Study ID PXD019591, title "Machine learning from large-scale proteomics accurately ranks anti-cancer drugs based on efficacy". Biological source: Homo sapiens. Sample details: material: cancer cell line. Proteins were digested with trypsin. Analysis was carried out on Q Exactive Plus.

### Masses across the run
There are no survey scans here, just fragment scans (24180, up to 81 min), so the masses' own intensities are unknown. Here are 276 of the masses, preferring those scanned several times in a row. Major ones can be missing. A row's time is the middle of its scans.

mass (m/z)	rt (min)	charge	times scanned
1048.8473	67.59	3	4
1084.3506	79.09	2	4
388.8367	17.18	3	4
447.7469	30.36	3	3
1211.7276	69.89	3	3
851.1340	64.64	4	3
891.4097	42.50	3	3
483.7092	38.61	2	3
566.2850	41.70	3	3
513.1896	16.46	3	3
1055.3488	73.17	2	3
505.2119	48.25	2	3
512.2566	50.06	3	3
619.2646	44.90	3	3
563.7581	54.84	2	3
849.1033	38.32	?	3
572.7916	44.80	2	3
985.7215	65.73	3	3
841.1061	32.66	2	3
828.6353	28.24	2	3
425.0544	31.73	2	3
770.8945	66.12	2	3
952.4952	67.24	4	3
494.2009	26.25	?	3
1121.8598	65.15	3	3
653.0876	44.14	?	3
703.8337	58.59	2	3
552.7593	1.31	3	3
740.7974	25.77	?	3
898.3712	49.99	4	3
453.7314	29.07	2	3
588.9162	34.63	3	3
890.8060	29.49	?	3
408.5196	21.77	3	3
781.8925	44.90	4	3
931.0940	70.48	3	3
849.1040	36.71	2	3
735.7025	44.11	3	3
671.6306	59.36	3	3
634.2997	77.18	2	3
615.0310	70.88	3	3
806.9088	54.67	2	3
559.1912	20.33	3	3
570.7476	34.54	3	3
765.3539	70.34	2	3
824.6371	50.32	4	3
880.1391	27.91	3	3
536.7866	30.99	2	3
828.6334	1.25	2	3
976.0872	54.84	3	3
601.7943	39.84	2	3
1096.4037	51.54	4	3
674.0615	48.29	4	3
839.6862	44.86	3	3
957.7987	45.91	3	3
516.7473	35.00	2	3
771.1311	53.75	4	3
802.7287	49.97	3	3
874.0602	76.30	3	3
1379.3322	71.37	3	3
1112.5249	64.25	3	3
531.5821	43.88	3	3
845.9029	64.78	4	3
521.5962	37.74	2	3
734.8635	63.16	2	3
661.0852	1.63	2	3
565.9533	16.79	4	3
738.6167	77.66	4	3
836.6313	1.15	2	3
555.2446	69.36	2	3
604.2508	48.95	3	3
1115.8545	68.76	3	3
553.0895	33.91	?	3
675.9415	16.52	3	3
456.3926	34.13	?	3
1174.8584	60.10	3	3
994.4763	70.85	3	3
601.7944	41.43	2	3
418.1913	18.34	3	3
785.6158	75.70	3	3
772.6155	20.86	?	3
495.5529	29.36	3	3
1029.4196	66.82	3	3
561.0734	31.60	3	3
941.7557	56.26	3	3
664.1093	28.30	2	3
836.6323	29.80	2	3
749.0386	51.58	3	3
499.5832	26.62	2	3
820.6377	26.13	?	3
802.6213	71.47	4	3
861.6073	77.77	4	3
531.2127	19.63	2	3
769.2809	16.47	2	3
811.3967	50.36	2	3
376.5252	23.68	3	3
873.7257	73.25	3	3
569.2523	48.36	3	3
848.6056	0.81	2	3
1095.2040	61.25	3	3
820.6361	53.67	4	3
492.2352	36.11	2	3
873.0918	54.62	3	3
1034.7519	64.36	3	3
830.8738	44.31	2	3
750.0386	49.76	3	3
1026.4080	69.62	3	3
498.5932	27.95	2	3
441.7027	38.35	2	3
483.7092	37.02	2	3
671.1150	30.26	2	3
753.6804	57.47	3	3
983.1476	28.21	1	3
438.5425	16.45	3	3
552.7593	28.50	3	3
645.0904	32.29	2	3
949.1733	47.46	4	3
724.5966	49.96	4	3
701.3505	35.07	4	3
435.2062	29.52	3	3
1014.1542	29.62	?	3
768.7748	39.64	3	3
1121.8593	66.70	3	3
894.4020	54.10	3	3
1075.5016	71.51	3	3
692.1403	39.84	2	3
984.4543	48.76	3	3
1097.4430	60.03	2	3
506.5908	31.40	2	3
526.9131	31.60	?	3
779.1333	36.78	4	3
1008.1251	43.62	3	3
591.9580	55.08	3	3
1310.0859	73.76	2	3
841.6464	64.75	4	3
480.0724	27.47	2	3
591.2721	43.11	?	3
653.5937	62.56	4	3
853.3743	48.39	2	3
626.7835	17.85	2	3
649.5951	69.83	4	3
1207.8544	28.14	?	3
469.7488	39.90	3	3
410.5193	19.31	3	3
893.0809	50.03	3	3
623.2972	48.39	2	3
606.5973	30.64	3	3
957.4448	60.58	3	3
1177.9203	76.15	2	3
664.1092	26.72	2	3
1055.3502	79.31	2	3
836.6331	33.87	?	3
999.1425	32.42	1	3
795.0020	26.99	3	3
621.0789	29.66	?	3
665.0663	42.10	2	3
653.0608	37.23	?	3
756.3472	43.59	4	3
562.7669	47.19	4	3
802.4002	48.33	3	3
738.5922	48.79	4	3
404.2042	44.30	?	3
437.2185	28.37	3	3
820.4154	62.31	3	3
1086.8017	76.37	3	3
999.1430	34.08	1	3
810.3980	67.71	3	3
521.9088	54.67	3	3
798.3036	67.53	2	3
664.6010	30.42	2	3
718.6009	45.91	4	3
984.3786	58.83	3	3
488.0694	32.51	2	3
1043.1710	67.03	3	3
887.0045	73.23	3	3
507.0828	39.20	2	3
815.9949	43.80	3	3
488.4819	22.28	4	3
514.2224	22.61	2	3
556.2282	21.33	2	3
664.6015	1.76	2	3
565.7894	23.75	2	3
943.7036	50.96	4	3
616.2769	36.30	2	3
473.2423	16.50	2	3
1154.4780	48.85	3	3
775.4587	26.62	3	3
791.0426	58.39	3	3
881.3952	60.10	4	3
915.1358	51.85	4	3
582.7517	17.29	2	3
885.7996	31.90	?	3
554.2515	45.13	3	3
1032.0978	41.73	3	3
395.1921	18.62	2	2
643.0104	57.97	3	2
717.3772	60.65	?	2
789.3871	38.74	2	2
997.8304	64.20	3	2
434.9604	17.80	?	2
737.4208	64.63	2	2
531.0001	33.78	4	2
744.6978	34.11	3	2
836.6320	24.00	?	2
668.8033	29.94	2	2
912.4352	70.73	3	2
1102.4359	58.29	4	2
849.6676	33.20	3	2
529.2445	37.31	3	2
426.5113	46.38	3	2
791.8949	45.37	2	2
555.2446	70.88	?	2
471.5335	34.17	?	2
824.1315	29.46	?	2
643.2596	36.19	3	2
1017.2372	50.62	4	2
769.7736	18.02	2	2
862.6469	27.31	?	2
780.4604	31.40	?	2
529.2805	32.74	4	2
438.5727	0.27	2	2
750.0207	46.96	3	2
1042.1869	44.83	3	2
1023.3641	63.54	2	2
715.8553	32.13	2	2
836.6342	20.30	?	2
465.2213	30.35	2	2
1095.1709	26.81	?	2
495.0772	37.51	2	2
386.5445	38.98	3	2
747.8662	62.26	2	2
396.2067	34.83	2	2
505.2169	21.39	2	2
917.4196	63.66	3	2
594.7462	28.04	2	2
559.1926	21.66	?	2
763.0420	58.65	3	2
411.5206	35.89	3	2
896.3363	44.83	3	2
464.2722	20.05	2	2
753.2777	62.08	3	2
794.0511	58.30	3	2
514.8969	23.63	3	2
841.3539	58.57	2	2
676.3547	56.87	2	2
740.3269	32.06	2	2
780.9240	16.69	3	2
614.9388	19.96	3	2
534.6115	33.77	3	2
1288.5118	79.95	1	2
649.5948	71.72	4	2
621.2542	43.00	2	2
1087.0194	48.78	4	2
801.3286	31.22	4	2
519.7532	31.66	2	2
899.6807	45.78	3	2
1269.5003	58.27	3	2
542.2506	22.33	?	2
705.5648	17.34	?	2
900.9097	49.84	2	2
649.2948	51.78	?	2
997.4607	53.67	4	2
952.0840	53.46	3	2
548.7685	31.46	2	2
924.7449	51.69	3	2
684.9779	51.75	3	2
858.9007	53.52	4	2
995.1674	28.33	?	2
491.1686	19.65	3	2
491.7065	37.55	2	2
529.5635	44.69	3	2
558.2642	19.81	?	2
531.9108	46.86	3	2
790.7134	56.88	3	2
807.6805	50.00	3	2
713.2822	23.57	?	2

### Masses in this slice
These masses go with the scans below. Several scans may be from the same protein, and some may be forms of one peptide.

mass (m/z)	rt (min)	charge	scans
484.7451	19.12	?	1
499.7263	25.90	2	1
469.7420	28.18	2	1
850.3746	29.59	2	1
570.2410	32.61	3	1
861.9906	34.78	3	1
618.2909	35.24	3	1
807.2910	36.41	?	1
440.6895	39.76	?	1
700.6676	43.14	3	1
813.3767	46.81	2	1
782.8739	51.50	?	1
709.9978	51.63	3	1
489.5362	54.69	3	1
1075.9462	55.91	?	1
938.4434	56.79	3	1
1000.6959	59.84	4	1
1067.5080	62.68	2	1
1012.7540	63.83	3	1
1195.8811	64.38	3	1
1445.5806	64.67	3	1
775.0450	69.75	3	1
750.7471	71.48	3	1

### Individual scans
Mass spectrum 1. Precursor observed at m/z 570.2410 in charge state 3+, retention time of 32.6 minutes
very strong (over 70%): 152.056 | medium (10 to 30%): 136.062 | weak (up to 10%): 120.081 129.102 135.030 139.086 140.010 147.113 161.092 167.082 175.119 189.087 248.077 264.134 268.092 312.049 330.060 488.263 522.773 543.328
Sequences that fit:
1. TSS[Phospho]PPSS[Phospho]PQHSPALR [speculative, 35%]
2. TSS[Phospho]PPS[Phospho]SPQHSPALR [speculative, 10%]
3. TSS[Phospho]PPSSPQHS[Phospho]PALR [speculative, 5%]
These differ only in where the modification sits.
Assigned peaks, taking the likeliest candidate: 175.119 = y1 | 543.328 = y5 | 189.087 = b2 | 161.092 = a2

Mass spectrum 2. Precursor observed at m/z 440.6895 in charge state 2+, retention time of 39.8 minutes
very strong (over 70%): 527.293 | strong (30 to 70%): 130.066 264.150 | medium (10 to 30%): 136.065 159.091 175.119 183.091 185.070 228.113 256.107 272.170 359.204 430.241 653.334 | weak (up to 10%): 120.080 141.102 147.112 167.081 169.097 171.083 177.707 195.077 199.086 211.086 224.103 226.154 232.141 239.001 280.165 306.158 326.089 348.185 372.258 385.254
Sequences that fit:
1. S[Phospho]WPASPR [firm, 99%]
Assigned peaks: 175.119 = y1 | 272.170 = y2 | 359.204 = y3 | 430.241 = y4 | 527.293 = y5 | 264.150 = y5++ | 348.185 = y6-H2O++ | 256.107 = b2-H3PO4 | 326.089 = a2 | 141.102 = PA-CO internal | 169.097 = PA internal | 159.091 = imm(W)

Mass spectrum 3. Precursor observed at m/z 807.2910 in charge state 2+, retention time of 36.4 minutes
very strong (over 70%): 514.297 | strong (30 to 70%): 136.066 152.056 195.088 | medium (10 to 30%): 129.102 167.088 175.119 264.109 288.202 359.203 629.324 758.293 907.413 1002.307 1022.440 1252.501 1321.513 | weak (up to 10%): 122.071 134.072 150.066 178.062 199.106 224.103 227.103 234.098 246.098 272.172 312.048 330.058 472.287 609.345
Sequences that fit:
1. GHS[Phospho]DDDYDDPELR [firm, 99%]
Assigned peaks: 175.119 = y1 | 288.202 = y2 | 514.297 = y4 | 629.324 = y5 | 907.413 = y7 | 1022.440 = y8 | 1252.501 = y10 | 195.088 = b2 | 1321.513 = y11-H3PO4 | 264.109 = b3-H3PO4 | 1002.307 = b9-H3PO4 | 199.106 = PE-CO internal | 227.103 = PE internal

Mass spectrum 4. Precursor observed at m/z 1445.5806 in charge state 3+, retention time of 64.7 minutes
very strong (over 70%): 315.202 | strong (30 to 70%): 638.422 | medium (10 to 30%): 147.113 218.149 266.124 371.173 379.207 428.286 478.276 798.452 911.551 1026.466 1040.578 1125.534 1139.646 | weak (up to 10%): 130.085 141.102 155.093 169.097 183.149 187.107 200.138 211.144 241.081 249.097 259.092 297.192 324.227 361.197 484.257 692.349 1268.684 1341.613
Sequences that fit:
1. HQIVTMSNDVSEEES[Phospho]EEEEEDS[Phospho]DEEEVELC[Carbamidomethyl]PILPAK [fair, 75%]
2. HQIVTMSNDVS[Phospho]EEESEEEEEDS[Phospho]DEEEVELC[Carbamidomethyl]PILPAK [speculative, 5%]
3. HQIVTMSNDVS[Phospho]EEES[Phospho]EEEEEDSDEEEVELC[Carbamidomethyl]PILPAK [speculative, 5%]
These differ only in where the modification sits.
Assigned peaks, taking the likeliest candidate: 147.113 = y1 | 218.149 = y2 | 315.202 = y3 | 428.286 = y4 | 638.422 = y6 | 798.452 = y7 | 1040.578 = y9 | 1139.646 = y10 | 1268.684 = y11 | 266.124 = b2 | 379.207 = b3 | 478.276 = b4 | 1026.466 = b9 | 1125.534 = b10 | 1341.613 = b12 | 130.085 = y1-NH3 | 200.138 = y2-H2O | 297.192 = y3-H2O | 249.097 = b2-NH3 | 361.197 = b3-H2O | 692.349 = b6-H2O | 141.102 = PA-CO internal | 169.097 = PA internal | 183.149 = PI-CO internal | 187.107 = VS internal | 211.144 = PI internal | 241.081 = EE-H2O internal | 259.092 = EE internal | 324.227 = PIL internal | 371.173 = LC[Carbamidomethyl]P internal | 484.257 = LC[Carbamidomethyl]PI internal

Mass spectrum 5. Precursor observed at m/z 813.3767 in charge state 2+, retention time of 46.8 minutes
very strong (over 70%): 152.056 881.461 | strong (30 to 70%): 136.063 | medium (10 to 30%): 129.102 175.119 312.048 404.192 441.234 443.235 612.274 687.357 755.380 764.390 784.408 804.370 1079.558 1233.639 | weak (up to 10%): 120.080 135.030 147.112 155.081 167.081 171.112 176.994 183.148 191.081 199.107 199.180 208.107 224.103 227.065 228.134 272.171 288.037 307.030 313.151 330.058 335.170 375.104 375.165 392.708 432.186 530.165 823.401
Sequences that fit:
1. QPS[Phospho]PGPTPPPFPGNR [firm, 99%]
Assigned peaks: 175.119 = y1 | 443.235 = y4 | 687.357 = y6 | 784.408 = y7 | 392.708 = y7++ | 881.461 = y8 | 441.234 = y8++ | 1079.558 = y10 | 1233.639 = y12 | 208.107 = b2-H2O | 375.104 = b3-H2O | 530.165 = b5-NH3 | 764.390 = precursor-H3PO4++ | 804.370 = precursor-H2O++ | 155.081 = PG internal | 171.112 = PT-CO internal | 199.107 = PT internal | 120.080 = imm(F)

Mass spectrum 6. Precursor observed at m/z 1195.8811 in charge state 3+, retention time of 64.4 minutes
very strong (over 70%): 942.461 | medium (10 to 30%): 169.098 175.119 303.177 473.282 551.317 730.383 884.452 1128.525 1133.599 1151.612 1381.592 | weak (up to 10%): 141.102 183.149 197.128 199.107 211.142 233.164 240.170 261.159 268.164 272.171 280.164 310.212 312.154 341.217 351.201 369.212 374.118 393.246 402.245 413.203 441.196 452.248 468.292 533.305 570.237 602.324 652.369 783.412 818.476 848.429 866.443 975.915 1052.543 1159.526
Sequences that fit:
1. GPSPLVTMTPAVPAVT[Phospho]PVDEESSDGEPDQEAVQR [speculative, 35%]
2. GPSPLVTMTPAVPAVTPVDEES[Phospho]SDGEPDQEAVQR [speculative, 30%]
3. GPSPLVTMTPAVPAVTPVDEESS[Phospho]DGEPDQEAVQR [speculative, 25%]
These differ only in where the modification sits.
Assigned peaks, taking the likeliest candidate: 175.119 = y1 | 303.177 = y2 | 402.245 = y3 | 473.282 = y4 | 602.324 = y5 | 730.383 = y6 | 942.461 = y8 | 1128.525 = y10 | 452.248 = b5 | 551.317 = b6 | 652.369 = b7 | 783.412 = b8 | 884.452 = b9 | 1052.543 = b11 | 1151.612 = b12 | 533.305 = b6-H2O | 866.443 = b9-H2O | 1133.599 = b12-H2O | 141.102 = PA-CO internal | 169.098 = PA internal | 183.149 = PL-CO internal | 197.128 = VP internal | 199.107 = TP internal | 211.142 = PL internal | 268.164 = PAV internal | 310.212 = PLV internal | 312.154 = PVD internal | 369.212 = TPAV internal | 374.118 = DEE internal | 441.196 = PVDE internal | 570.237 = PVDEE internal

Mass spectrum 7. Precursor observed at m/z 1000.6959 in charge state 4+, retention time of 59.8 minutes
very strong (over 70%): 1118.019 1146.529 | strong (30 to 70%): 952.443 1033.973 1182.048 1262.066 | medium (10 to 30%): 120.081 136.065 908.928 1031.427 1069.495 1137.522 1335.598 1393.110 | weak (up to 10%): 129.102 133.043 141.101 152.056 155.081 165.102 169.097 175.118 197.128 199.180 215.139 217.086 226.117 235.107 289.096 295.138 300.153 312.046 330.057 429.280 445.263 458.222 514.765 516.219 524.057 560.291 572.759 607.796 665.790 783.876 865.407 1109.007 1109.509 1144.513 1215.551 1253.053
Sequences that fit:
1. LLQHS[Phospho]SNGNLADFC[Carbamidomethyl]AGPAYSSYSTLTGSLTMDDNRR [tentative, 45%]
2. LLQHSS[Phospho]NGNLADFC[Carbamidomethyl]AGPAYSSYSTLTGSLTMDDNRR [tentative, 45%]
These differ only in where the modification sits.
Assigned peaks, taking the likeliest candidate: 175.118 = y1 | 445.263 = y3 | 560.291 = y4 | 783.876 = y14++ | 865.407 = y15++ | 908.928 = y16++ | 952.443 = y17++ | 1033.973 = y18++ | 1069.495 = y19++ | 1118.019 = y20++ | 1146.529 = y21++ | 1182.048 = y22++ | 1262.066 = y23++ | 1335.598 = y24++ | 1393.110 = y25++ | 1031.427 = b9 | 516.219 = b9++ | 1144.513 = b10 | 572.759 = b10++ | 1215.551 = b11 | 665.790 = b12++ | 1109.007 = y20-H2O++ | 1109.509 = y20-NH3++ | 1137.522 = y21-H2O++ | 1253.053 = y23-H2O++ | 199.180 = a2 | 141.101 = PA-CO internal | 155.081 = GP internal | 169.097 = PA internal | 197.128 = TL-H2O internal | 215.139 = TL internal | 226.117 = AGP internal | 235.107 = AY internal | 289.096 = C[Carbamidomethyl]AG internal | 300.153 = LAD internal | 120.081 = imm(F) | 133.043 = imm(C(cam))

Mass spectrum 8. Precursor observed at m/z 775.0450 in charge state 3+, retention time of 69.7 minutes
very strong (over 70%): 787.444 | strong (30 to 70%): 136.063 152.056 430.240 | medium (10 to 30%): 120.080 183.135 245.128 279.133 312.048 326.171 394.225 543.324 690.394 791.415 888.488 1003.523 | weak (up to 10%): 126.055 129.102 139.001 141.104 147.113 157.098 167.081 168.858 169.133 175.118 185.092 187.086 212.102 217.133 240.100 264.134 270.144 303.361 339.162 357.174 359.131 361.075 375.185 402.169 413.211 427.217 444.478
Sequences that fit:
1. SSLSSLS[Phospho]PPSSPLDTPFLPASR [fair, 75%]
2. SSLSS[Phospho]LSPPSSPLDTPFLPASR [speculative, 10%]
These differ only in where the modification sits.
Assigned peaks, taking the likeliest candidate: 175.118 = y1 | 430.240 = y4 | 543.324 = y5 | 690.394 = y6 | 787.444 = y7 | 394.225 = y7++ | 888.488 = y8 | 1003.523 = y9 | 791.415 = y15++ | 375.185 = b4 | 413.211 = y4-NH3 | 270.144 = b3-H2O | 357.174 = b4-H2O | 157.098 = PS-CO internal | 167.081 = PS-H2O internal | 185.092 = PS internal | 217.133 = PF-CO internal | 245.128 = PF internal | 326.171 = PLD internal | 427.217 = PLDT internal | 120.080 = imm(F)

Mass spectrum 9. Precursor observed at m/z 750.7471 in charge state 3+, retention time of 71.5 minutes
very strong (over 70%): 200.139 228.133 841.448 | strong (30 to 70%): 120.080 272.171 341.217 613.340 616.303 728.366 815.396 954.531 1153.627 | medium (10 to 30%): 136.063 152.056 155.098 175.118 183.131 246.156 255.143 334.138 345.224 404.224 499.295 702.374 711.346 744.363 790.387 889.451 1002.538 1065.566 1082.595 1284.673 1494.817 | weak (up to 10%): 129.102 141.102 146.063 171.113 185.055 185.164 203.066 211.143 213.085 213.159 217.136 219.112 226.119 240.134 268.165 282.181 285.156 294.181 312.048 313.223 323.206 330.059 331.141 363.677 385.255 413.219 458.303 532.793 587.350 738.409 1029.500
Sequences that fit:
1. NILVGTTGPIMAQLLDNNLPR [firm, 99%]
Assigned peaks: 175.118 = y1 | 272.171 = y2 | 385.255 = y3 | 499.295 = y4 | 613.340 = y5 | 728.366 = y6 | 841.448 = y7 | 954.531 = y8 | 1082.595 = y9 | 1153.627 = y10 | 1284.673 = y11 | 1494.817 = y13 | 228.133 = b2 | 341.217 = b3 | 255.143 = y2-NH3 | 711.346 = y6-NH3 | 1065.566 = y9-NH3 | 532.793 = y9-H2O++ | 323.206 = b3-H2O | 738.409 = b8-H2O | 200.139 = a2 | 313.223 = a3 | 185.164 = LV-CO internal | 211.143 = PI internal | 213.159 = LV internal | 268.165 = GPI internal | 331.141 = MAQ internal | 413.219 = PIMA internal
Apparently also in the isolation window: M[Oxidation]LIAMVDVIFADVAQPDQTR [z=3] - 404.224 = y3 | 616.303 = y5 | 744.363 = y6 | 815.396 = y7 | 889.451 = b8 | 1002.538 = b9

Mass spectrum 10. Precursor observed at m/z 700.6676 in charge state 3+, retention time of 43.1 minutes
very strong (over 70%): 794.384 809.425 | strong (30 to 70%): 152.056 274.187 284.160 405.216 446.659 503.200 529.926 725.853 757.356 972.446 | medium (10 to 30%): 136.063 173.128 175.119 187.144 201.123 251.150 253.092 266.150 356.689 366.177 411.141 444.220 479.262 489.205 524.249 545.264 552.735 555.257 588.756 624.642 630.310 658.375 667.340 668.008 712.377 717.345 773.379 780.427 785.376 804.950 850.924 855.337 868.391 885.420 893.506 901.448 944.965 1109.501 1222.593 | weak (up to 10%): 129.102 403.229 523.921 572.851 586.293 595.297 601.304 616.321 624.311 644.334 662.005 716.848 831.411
Sequences that fit:
1. ISTIHDILHSQGNNS[Phospho]EVR [firm, 99%]
Assigned peaks: 175.119 = y1 | 274.187 = y2 | 403.229 = y3 | 855.337 = y7 | 201.123 = b2 | 667.340 = b6 | 780.427 = b7 | 893.506 = b8 | 586.293 = y5-H3PO4 | 757.356 = y7-H3PO4 | 885.420 = y8-H3PO4 | 972.446 = y9-H3PO4 | 1109.501 = y10-H3PO4 | 555.257 = y10-H3PO4++ | 1222.593 = y11-H3PO4 | 725.853 = y13-H3PO4++ | 794.384 = y14-H3PO4++ | 850.924 = y15-H3PO4++ | 901.448 = y16-H3PO4++ | 944.965 = y17-H3PO4++ | 284.160 = b3-H2O | 173.128 = a2 | 668.008 = precursor-H3PO4+++ | 251.150 = IH internal | 253.092 = HD internal | 366.177 = IHD internal | 479.262 = IHDI internal

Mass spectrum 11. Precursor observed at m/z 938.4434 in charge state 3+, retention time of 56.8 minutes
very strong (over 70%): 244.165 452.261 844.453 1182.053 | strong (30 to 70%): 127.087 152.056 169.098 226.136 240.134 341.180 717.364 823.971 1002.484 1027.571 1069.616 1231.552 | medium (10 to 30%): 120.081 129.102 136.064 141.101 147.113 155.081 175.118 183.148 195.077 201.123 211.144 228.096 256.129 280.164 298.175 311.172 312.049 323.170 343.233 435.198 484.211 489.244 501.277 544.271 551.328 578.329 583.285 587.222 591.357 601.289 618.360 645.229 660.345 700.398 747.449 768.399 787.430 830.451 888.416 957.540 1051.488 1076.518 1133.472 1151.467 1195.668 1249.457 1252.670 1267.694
Sequences that fit:
1. T[Phospho]ENGTC[Carbamidomethyl]PSPPQPLSPAAALGSGSAAAVPK [tentative, 45%]
2. TENGTC[Carbamidomethyl]PS[Phospho]PPQPLSPAAALGSGSAAAVPK [speculative, 25%]
3. TENGT[Phospho]C[Carbamidomethyl]PSPPQPLSPAAALGSGSAAAVPK [speculative, 10%]
4. TENGTC[Carbamidomethyl]PSPPQPLS[Phospho]PAAALGSGSAAAVPK [speculative, 10%]
These differ only in where the modification sits.
Assigned peaks, taking the likeliest candidate: 147.113 = y1 | 244.165 = y2 | 343.233 = y3 | 700.398 = y8 | 787.430 = y9 | 844.453 = y10 | 957.540 = y11 | 1267.694 = y15 | 1249.457 = b11 | 129.102 = y1-H2O | 645.229 = b6-H3PO4 | 1151.467 = b11-H3PO4 | 240.134 = PAA internal | 256.129 = SPA internal | 280.164 = PLS-H2O internal | 298.175 = PLS internal | 311.172 = PAAA internal | 323.170 = PPQ internal

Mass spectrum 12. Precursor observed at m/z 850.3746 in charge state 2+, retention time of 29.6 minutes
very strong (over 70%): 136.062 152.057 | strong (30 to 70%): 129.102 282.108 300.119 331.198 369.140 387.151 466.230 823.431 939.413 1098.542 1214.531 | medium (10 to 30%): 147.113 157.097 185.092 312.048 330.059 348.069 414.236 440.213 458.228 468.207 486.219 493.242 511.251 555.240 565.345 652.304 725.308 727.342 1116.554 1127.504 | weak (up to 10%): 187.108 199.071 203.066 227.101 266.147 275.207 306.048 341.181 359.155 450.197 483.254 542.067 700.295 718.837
Sequences that fit:
1. PSDSVSSTPAATST[Phospho]PSK [fair, 80%]
2. PSDSVSSTPAATS[Phospho]TPSK [speculative, 10%]
3. PSDSVSSTPAAT[Phospho]STPSK [speculative, 5%]
These differ only in where the modification sits.
Assigned peaks, taking the likeliest candidate: 147.113 = y1 | 331.198 = y3 | 700.295 = y6 | 939.413 = y9 | 1127.504 = y11 | 1214.531 = y12 | 185.092 = b2 | 300.119 = b3 | 387.151 = b4 | 486.219 = b5 | 129.102 = y1-H2O | 414.236 = y4-H3PO4 | 1116.554 = y12-H3PO4 | 282.108 = b3-H2O | 369.140 = b4-H2O | 468.207 = b5-H2O | 555.240 = b6-H2O | 157.097 = a2 | 359.155 = a4 | 187.108 = SV internal | 203.066 = SD internal | 341.181 = TPAA internal

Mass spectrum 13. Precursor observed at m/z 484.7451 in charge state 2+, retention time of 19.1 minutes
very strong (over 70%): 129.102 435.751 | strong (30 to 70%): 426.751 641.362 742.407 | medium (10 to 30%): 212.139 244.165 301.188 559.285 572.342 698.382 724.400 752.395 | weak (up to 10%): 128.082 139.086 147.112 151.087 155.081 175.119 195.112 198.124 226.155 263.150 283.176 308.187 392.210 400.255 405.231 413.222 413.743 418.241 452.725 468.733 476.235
Sequences that fit:
1. KTS[Phospho]ATVGPK [good, 85%]
2. KT[Phospho]SATVGPK [speculative, 10%]
These differ only in where the modification sits.
Assigned peaks, taking the likeliest candidate: 147.112 = y1 | 244.165 = y2 | 301.188 = y3 | 400.255 = y4 | 572.342 = y6 | 129.102 = y1-H2O | 226.155 = y2-H2O | 283.176 = y3-H2O | 641.362 = y7-H3PO4 | 742.407 = y8-H3PO4 | 212.139 = b2-H2O | 724.400 = b8-H3PO4 | 435.751 = precursor-H3PO4++ | 476.235 = precursor-NH3++ | 155.081 = GP internal

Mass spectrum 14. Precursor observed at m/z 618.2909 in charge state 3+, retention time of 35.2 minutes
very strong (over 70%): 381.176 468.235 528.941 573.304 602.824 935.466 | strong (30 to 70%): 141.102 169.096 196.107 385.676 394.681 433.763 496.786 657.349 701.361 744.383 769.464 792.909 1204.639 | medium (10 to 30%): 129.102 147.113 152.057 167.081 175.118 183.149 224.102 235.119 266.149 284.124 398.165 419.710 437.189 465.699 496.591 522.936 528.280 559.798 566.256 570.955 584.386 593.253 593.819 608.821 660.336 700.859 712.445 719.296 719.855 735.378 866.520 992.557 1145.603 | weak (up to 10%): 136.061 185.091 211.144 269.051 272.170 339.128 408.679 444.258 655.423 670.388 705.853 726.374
Sequences that fit:
1. TS[Phospho]PSSPAPLPHQEATPR [good, 85%]
2. T[Phospho]SPSSPAPLPHQEATPR [speculative, 15%]
These differ only in where the modification sits.
Assigned peaks, taking the likeliest candidate: 175.118 = y1 | 272.170 = y2 | 444.258 = y4 | 573.304 = y5 | 701.361 = y6 | 419.710 = y7++ | 935.466 = y8 | 468.235 = y8++ | 1145.603 = y10 | 608.821 = y11++ | 657.349 = y12++ | 700.859 = y13++ | 744.383 = y14++ | 496.591 = y14+++ | 792.909 = y15++ | 528.941 = y15+++ | 269.051 = b2 | 735.378 = y14-H2O++ | 266.149 = PAP internal

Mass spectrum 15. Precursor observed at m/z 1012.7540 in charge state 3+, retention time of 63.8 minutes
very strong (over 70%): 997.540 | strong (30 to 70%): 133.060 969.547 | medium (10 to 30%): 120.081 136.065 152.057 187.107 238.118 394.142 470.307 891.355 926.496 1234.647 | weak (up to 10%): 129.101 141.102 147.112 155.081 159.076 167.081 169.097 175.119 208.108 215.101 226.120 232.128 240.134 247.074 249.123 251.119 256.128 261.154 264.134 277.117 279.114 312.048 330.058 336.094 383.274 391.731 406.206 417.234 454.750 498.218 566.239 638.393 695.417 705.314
Sequences that fit:
1. RLLSPAGSSGAPAS[Phospho]PAC[Carbamidomethyl]SS[Phospho]PPSSEFMDVN [tentative, 40%]
2. RLLSPAGSSGAPAS[Phospho]PAC[Carbamidomethyl]SSPPSS[Phospho]EFMDVN [speculative, 15%]
3. RLLSPAGSSGAPAS[Phospho]PAC[Carbamidomethyl]SSPPS[Phospho]SEFMDVN [speculative, 10%]
4. RLLSPAGSSGAPAS[Phospho]PAC[Carbamidomethyl]S[Phospho]SPPSSEFMDVN [speculative, 5%]
These differ only in where the modification sits.
Assigned peaks, taking the likeliest candidate: 133.060 = y1 | 232.128 = y2 | 383.274 = b3 | 470.307 = b4 | 638.393 = b6 | 695.417 = b7 | 391.731 = b8++ | 926.496 = b10 | 997.540 = b11 | 215.101 = y2-NH3 | 454.750 = b10-H2O++ | 1234.647 = b14-H3PO4 | 969.547 = a11 | 141.102 = PA-CO internal | 169.097 = PA internal | 226.120 = PAG internal | 238.118 = SPA-H2O internal | 240.134 = APA internal | 247.074 = MD internal | 249.123 = EF-CO internal | 251.119 = FM-CO internal | 256.128 = SPA internal | 277.117 = EF internal | 279.114 = FM internal | 336.094 = PAS[Phospho] internal | 394.142 = FMD internal | 498.218 = PPSSE internal | 120.081 = imm(F)

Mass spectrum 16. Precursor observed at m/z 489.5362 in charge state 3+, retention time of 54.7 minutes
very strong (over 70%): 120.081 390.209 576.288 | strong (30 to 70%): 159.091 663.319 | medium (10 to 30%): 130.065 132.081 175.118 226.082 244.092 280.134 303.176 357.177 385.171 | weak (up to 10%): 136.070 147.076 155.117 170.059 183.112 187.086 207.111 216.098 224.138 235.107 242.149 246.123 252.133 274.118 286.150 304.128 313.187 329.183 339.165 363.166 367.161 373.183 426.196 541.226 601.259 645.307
Sequences that fit:
1. SSS[Phospho]LSDFSWSQR [speculative, 35%]
2. S[Phospho]SSLSDFSWSQR [speculative, 25%]
3. SS[Phospho]SLSDFSWSQR [speculative, 25%]
4. SSSLS[Phospho]DFSWSQR [speculative, 15%]
These differ only in where the modification sits.
Assigned peaks, taking the likeliest candidate: 175.118 = y1 | 303.176 = y2 | 390.209 = y3 | 576.288 = y4 | 663.319 = y5 | 286.150 = y2-NH3 | 373.183 = y3-NH3 | 280.134 = y4-NH3++ | 645.307 = y5-H2O | 244.092 = b3-H3PO4 | 357.177 = b4-H3PO4 | 147.076 = a2 | 207.111 = FS-CO internal | 216.098 = SQ internal | 235.107 = FS internal | 246.123 = SW-CO internal | 274.118 = SW internal | 120.081 = imm(F) | 159.091 = imm(W)

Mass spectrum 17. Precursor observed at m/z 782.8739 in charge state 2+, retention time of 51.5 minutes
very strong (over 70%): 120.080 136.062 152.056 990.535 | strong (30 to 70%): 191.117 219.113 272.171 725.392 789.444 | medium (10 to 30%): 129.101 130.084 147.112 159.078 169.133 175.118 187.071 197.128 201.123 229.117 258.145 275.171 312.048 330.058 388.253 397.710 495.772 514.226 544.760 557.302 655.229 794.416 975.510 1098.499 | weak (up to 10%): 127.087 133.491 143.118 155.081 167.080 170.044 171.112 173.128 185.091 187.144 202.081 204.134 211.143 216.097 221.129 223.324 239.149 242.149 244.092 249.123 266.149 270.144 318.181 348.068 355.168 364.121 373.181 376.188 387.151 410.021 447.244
Sequences that fit:
1. IDFTPVS[Phospho]PAPSPTR [good, 95%]
Assigned peaks: 175.118 = y1 | 557.302 = y5 | 725.392 = y7 | 544.760 = y10++ | 229.117 = b2 | 376.188 = b3 | 794.416 = y8-H3PO4 | 397.710 = y8-H3PO4++ | 447.244 = y9-H3PO4++ | 990.535 = y10-H3PO4 | 495.772 = y10-H3PO4++ | 201.123 = a2 | 266.149 = PAP internal | 120.080 = imm(F)

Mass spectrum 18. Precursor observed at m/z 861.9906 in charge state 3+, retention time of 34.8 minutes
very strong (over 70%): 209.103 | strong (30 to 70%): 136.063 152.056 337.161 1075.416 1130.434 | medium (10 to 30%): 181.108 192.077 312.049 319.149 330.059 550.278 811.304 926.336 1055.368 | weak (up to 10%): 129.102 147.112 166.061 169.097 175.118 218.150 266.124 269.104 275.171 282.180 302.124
Sequences that fit:
1. AHQPALMHSES[Phospho]MEEDC[Carbamidomethyl]SC[Carbamidomethyl]EGAK [tentative, 45%]
2. AHQPALMHS[Phospho]ESMEEDC[Carbamidomethyl]SC[Carbamidomethyl]EGAK [tentative, 45%]
These differ only in where the modification sits.
Assigned peaks, taking the likeliest candidate: 147.112 = y1 | 218.150 = y2 | 275.171 = y3 | 811.304 = y7 | 926.336 = y8 | 1055.368 = y9 | 209.103 = b2 | 337.161 = b3 | 129.102 = y1-H2O | 1075.416 = y19-H3PO4++ | 319.149 = b3-H2O | 181.108 = a2 | 169.097 = PA internal | 266.124 = HQ internal | 269.104 = MH internal | 282.180 = PAL internal | 550.278 = PALMH internal

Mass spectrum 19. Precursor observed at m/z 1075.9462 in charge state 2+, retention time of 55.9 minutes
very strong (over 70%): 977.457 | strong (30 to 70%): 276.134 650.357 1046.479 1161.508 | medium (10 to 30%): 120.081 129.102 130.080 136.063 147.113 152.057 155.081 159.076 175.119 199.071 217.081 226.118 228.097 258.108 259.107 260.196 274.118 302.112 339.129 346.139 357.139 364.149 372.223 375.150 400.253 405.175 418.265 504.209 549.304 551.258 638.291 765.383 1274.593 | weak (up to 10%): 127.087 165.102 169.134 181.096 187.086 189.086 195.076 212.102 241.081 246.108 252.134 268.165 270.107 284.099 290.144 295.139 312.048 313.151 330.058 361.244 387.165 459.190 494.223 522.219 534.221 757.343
Sequences that fit:
1. SASEFQELDS[Phospho]PDDTMGTIK [firm, 99%]
Assigned peaks: 147.113 = y1 | 260.196 = y2 | 361.244 = y3 | 418.265 = y4 | 549.304 = y5 | 650.357 = y6 | 765.383 = y7 | 977.457 = y9 | 159.076 = b2 | 246.108 = b3 | 375.150 = b4 | 522.219 = b5 | 129.102 = y1-H2O | 400.253 = y4-H2O | 1046.479 = y10-H3PO4 | 1161.508 = y11-H3PO4 | 1274.593 = y12-H3PO4 | 228.097 = b3-H2O | 357.139 = b4-H2O | 504.209 = b5-H2O | 494.223 = a5 | 189.086 = SE-CO internal | 199.071 = SE-H2O internal | 217.081 = SE internal | 258.108 = QE internal | 276.134 = FQ internal | 346.139 = SEF-H2O internal | 364.149 = SEF internal | 387.165 = EFQ-H2O internal | 405.175 = EFQ internal | 534.221 = EFQE internal | 120.081 = imm(F)

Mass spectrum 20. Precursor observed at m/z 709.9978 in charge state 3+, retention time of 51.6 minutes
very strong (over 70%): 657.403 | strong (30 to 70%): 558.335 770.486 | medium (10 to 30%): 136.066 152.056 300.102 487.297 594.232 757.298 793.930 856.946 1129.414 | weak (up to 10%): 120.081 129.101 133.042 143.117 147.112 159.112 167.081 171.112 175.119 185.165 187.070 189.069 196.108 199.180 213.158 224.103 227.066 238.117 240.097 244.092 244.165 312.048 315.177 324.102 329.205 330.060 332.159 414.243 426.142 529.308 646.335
Sequences that fit:
1. EGMGS[Phospho]PAYEQDLIVASRPK [firm, 99%]
Assigned peaks: 147.112 = y1 | 244.165 = y2 | 487.297 = y4 | 558.335 = y5 | 657.403 = y6 | 329.205 = y6++ | 770.486 = y7 | 793.930 = y14++ | 187.070 = b2 | 129.101 = y1-H2O | 856.946 = y16-H3PO4++ | 300.102 = b3-H2O | 143.117 = VA-CO internal | 171.112 = VA internal | 185.165 = IV-CO internal | 189.069 = GM internal | 213.158 = IV internal | 244.092 = QD internal | 315.177 = ASR internal | 332.159 = PAY internal | 414.243 = VASR internal

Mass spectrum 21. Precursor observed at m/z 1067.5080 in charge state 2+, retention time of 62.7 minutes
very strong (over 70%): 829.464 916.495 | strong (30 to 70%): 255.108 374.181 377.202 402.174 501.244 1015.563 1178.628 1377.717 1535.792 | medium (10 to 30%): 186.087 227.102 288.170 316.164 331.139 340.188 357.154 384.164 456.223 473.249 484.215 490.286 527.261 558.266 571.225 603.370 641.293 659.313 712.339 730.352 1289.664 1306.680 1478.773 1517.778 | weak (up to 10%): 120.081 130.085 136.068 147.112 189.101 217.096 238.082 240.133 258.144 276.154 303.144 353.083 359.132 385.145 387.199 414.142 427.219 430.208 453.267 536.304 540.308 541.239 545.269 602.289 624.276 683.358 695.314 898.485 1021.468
Sequences that fit:
1. ANS[Phospho]FVGTAQYVSPELLTEK [firm, 99%]
Assigned peaks: 147.112 = y1 | 276.154 = y2 | 377.202 = y3 | 490.286 = y4 | 603.370 = y5 | 829.464 = y7 | 916.495 = y8 | 1015.563 = y9 | 1178.628 = y10 | 1306.680 = y11 | 1377.717 = y12 | 1478.773 = y13 | 1535.792 = y14 | 186.087 = b2 | 353.083 = b3 | 130.085 = y1-NH3 | 258.144 = y2-H2O | 898.485 = y8-H2O | 1289.664 = y11-NH3 | 1517.778 = y14-H2O | 255.108 = b3-H3PO4 | 402.174 = b4-H3PO4 | 501.244 = b5-H3PO4 | 558.266 = b6-H3PO4 | 659.313 = b7-H3PO4 | 730.352 = b8-H3PO4 | 1021.468 = b10-H3PO4 | 227.102 = PE internal | 340.188 = PEL internal | 414.142 = S[Phospho]FV internal | 427.219 = SPEL internal | 453.267 = PELL internal | 683.358 = PELLTE internal | 120.081 = imm(F)

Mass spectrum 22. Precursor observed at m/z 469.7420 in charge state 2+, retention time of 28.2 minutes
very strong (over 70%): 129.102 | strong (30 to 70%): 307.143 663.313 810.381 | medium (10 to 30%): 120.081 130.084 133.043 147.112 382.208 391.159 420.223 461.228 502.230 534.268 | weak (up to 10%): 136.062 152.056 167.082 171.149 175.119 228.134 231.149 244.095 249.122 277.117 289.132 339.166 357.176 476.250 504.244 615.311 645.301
Sequences that fit:
1. KFENLC[Carbamidomethyl]K [firm, 99%]
Assigned peaks: 147.112 = y1 | 307.143 = y2 | 420.223 = y3 | 534.268 = y4 | 663.313 = y5 | 810.381 = y6 | 129.102 = y1-H2O | 130.084 = y1-NH3 | 289.132 = y2-H2O | 645.301 = y5-H2O | 502.230 = b4-NH3 | 615.311 = b5-NH3 | 461.228 = precursor-NH3++ | 228.134 = NL internal | 244.095 = EN internal | 249.122 = FE-CO internal | 277.117 = FE internal | 339.166 = ENL-H2O internal | 357.176 = ENL internal | 391.159 = FEN internal | 504.244 = FENL internal | 120.081 = imm(F) | 133.043 = imm(C(cam))

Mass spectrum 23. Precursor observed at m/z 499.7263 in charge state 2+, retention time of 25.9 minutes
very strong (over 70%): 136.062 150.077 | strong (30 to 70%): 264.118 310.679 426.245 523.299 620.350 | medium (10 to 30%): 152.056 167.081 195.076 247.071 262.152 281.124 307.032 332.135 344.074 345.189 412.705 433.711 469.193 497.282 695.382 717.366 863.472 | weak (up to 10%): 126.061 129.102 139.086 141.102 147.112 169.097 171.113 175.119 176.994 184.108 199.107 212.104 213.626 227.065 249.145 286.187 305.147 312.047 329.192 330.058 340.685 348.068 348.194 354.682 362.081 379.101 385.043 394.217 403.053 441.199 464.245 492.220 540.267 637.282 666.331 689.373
Sequences that fit:
1. NPS[Phospho]PPPPGR [firm, 99%]
Assigned peaks: 175.119 = y1 | 329.192 = y3 | 426.245 = y4 | 213.626 = y4++ | 523.299 = y5 | 262.152 = y5++ | 620.350 = y6 | 310.679 = y6++ | 212.104 = b2 | 379.101 = b3 | 689.373 = y7-H3PO4 | 345.189 = y7-H3PO4++ | 195.076 = b2-NH3 | 281.124 = b3-H3PO4 | 184.108 = a2

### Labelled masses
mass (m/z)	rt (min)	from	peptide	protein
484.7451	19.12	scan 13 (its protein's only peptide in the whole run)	KTS[Phospho]ATVGPK (site uncertain)	H2AX (rests on one peptide)
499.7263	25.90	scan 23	NPS[Phospho]PPPPGR	SAAL1
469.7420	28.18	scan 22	KFENLC[Carbamidomethyl]K	HSP90AB1 (or a close relative)
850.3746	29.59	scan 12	PSDSVSSTPAATST[Phospho]PSK (site uncertain)	CIZ1
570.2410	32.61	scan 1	TSS[Phospho]PPSS[Phospho]PQHSPALR (only a guess)	PRDM2, if the peptide is right
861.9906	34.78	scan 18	AHQPALMHSES[Phospho]MEEDC[Carbamidomethyl]SC[Carbamidomethyl]EGAK (site uncertain)	SIK3
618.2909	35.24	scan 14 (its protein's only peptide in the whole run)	TS[Phospho]PSSPAPLPHQEATPR (site uncertain)	SLC4A2 (rests on one peptide)
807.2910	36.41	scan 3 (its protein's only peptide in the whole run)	GHS[Phospho]DDDYDDPELR	CLNK (rests on one peptide)
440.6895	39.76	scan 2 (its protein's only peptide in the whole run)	S[Phospho]WPASPR	PTOV1 (rests on one peptide)
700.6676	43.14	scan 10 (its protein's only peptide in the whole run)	ISTIHDILHSQGNNS[Phospho]EVR	POC5 (rests on one peptide)
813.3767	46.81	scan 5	QPS[Phospho]PGPTPPPFPGNR	WIPF1
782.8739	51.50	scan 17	IDFTPVS[Phospho]PAPSPTR	PABIR2
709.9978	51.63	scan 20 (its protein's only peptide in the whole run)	EGMGS[Phospho]PAYEQDLIVASRPK	HYLS1 (rests on one peptide)
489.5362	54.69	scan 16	SSS[Phospho]LSDFSWSQR (site uncertain)	CYTIP
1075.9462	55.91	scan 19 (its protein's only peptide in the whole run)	SASEFQELDS[Phospho]PDDTMGTIK	MAP4K2 (rests on one peptide)
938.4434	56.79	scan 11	T[Phospho]ENGTC[Carbamidomethyl]PSPPQPLSPAAALGSGSAAAVPK (site uncertain)	FOXC1
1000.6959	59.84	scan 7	LLQHS[Phospho]SNGNLADFC[Carbamidomethyl]AGPAYSSYSTLTGSLTMDDNRR (site uncertain)	CYTIP
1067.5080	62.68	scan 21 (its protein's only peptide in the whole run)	ANS[Phospho]FVGTAQYVSPELLTEK	PDPK1 (or a close relative) (rests on one peptide)
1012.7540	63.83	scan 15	RLLSPAGSSGAPAS[Phospho]PAC[Carbamidomethyl]SS[Phospho]PPSSEFMDVN (only a guess)	USP11, if the peptide is right
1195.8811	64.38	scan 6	GPSPLVTMTPAVPAVT[Phospho]PVDEESSDGEPDQEAVQR (site uncertain)	a variant or close relative of SIK3
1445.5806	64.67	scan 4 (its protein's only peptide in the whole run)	HQIVTMSNDVSEEES[Phospho]EEEEEDS[Phospho]DEEEVELC[Carbamidomethyl]PILPAK (site uncertain)	NPM3 (rests on one peptide)
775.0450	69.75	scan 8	SSLSSLS[Phospho]PPSSPLDTPFLPASR (site uncertain)	WWC3
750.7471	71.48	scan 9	NILVGTTGPIMAQLLDNNLPR	UBAP1

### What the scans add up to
- Scans 6 and 18: 2 peptides of Serine/threonine-protein kinase SIK3 (SIK3, Q9Y2K2) or of its close relatives.
- Scans 7 and 16: 2 peptides of Cytohesin-interacting protein (CYTIP, O60759). These scans cover residues 6-41 and 64-75 of its 359 residues.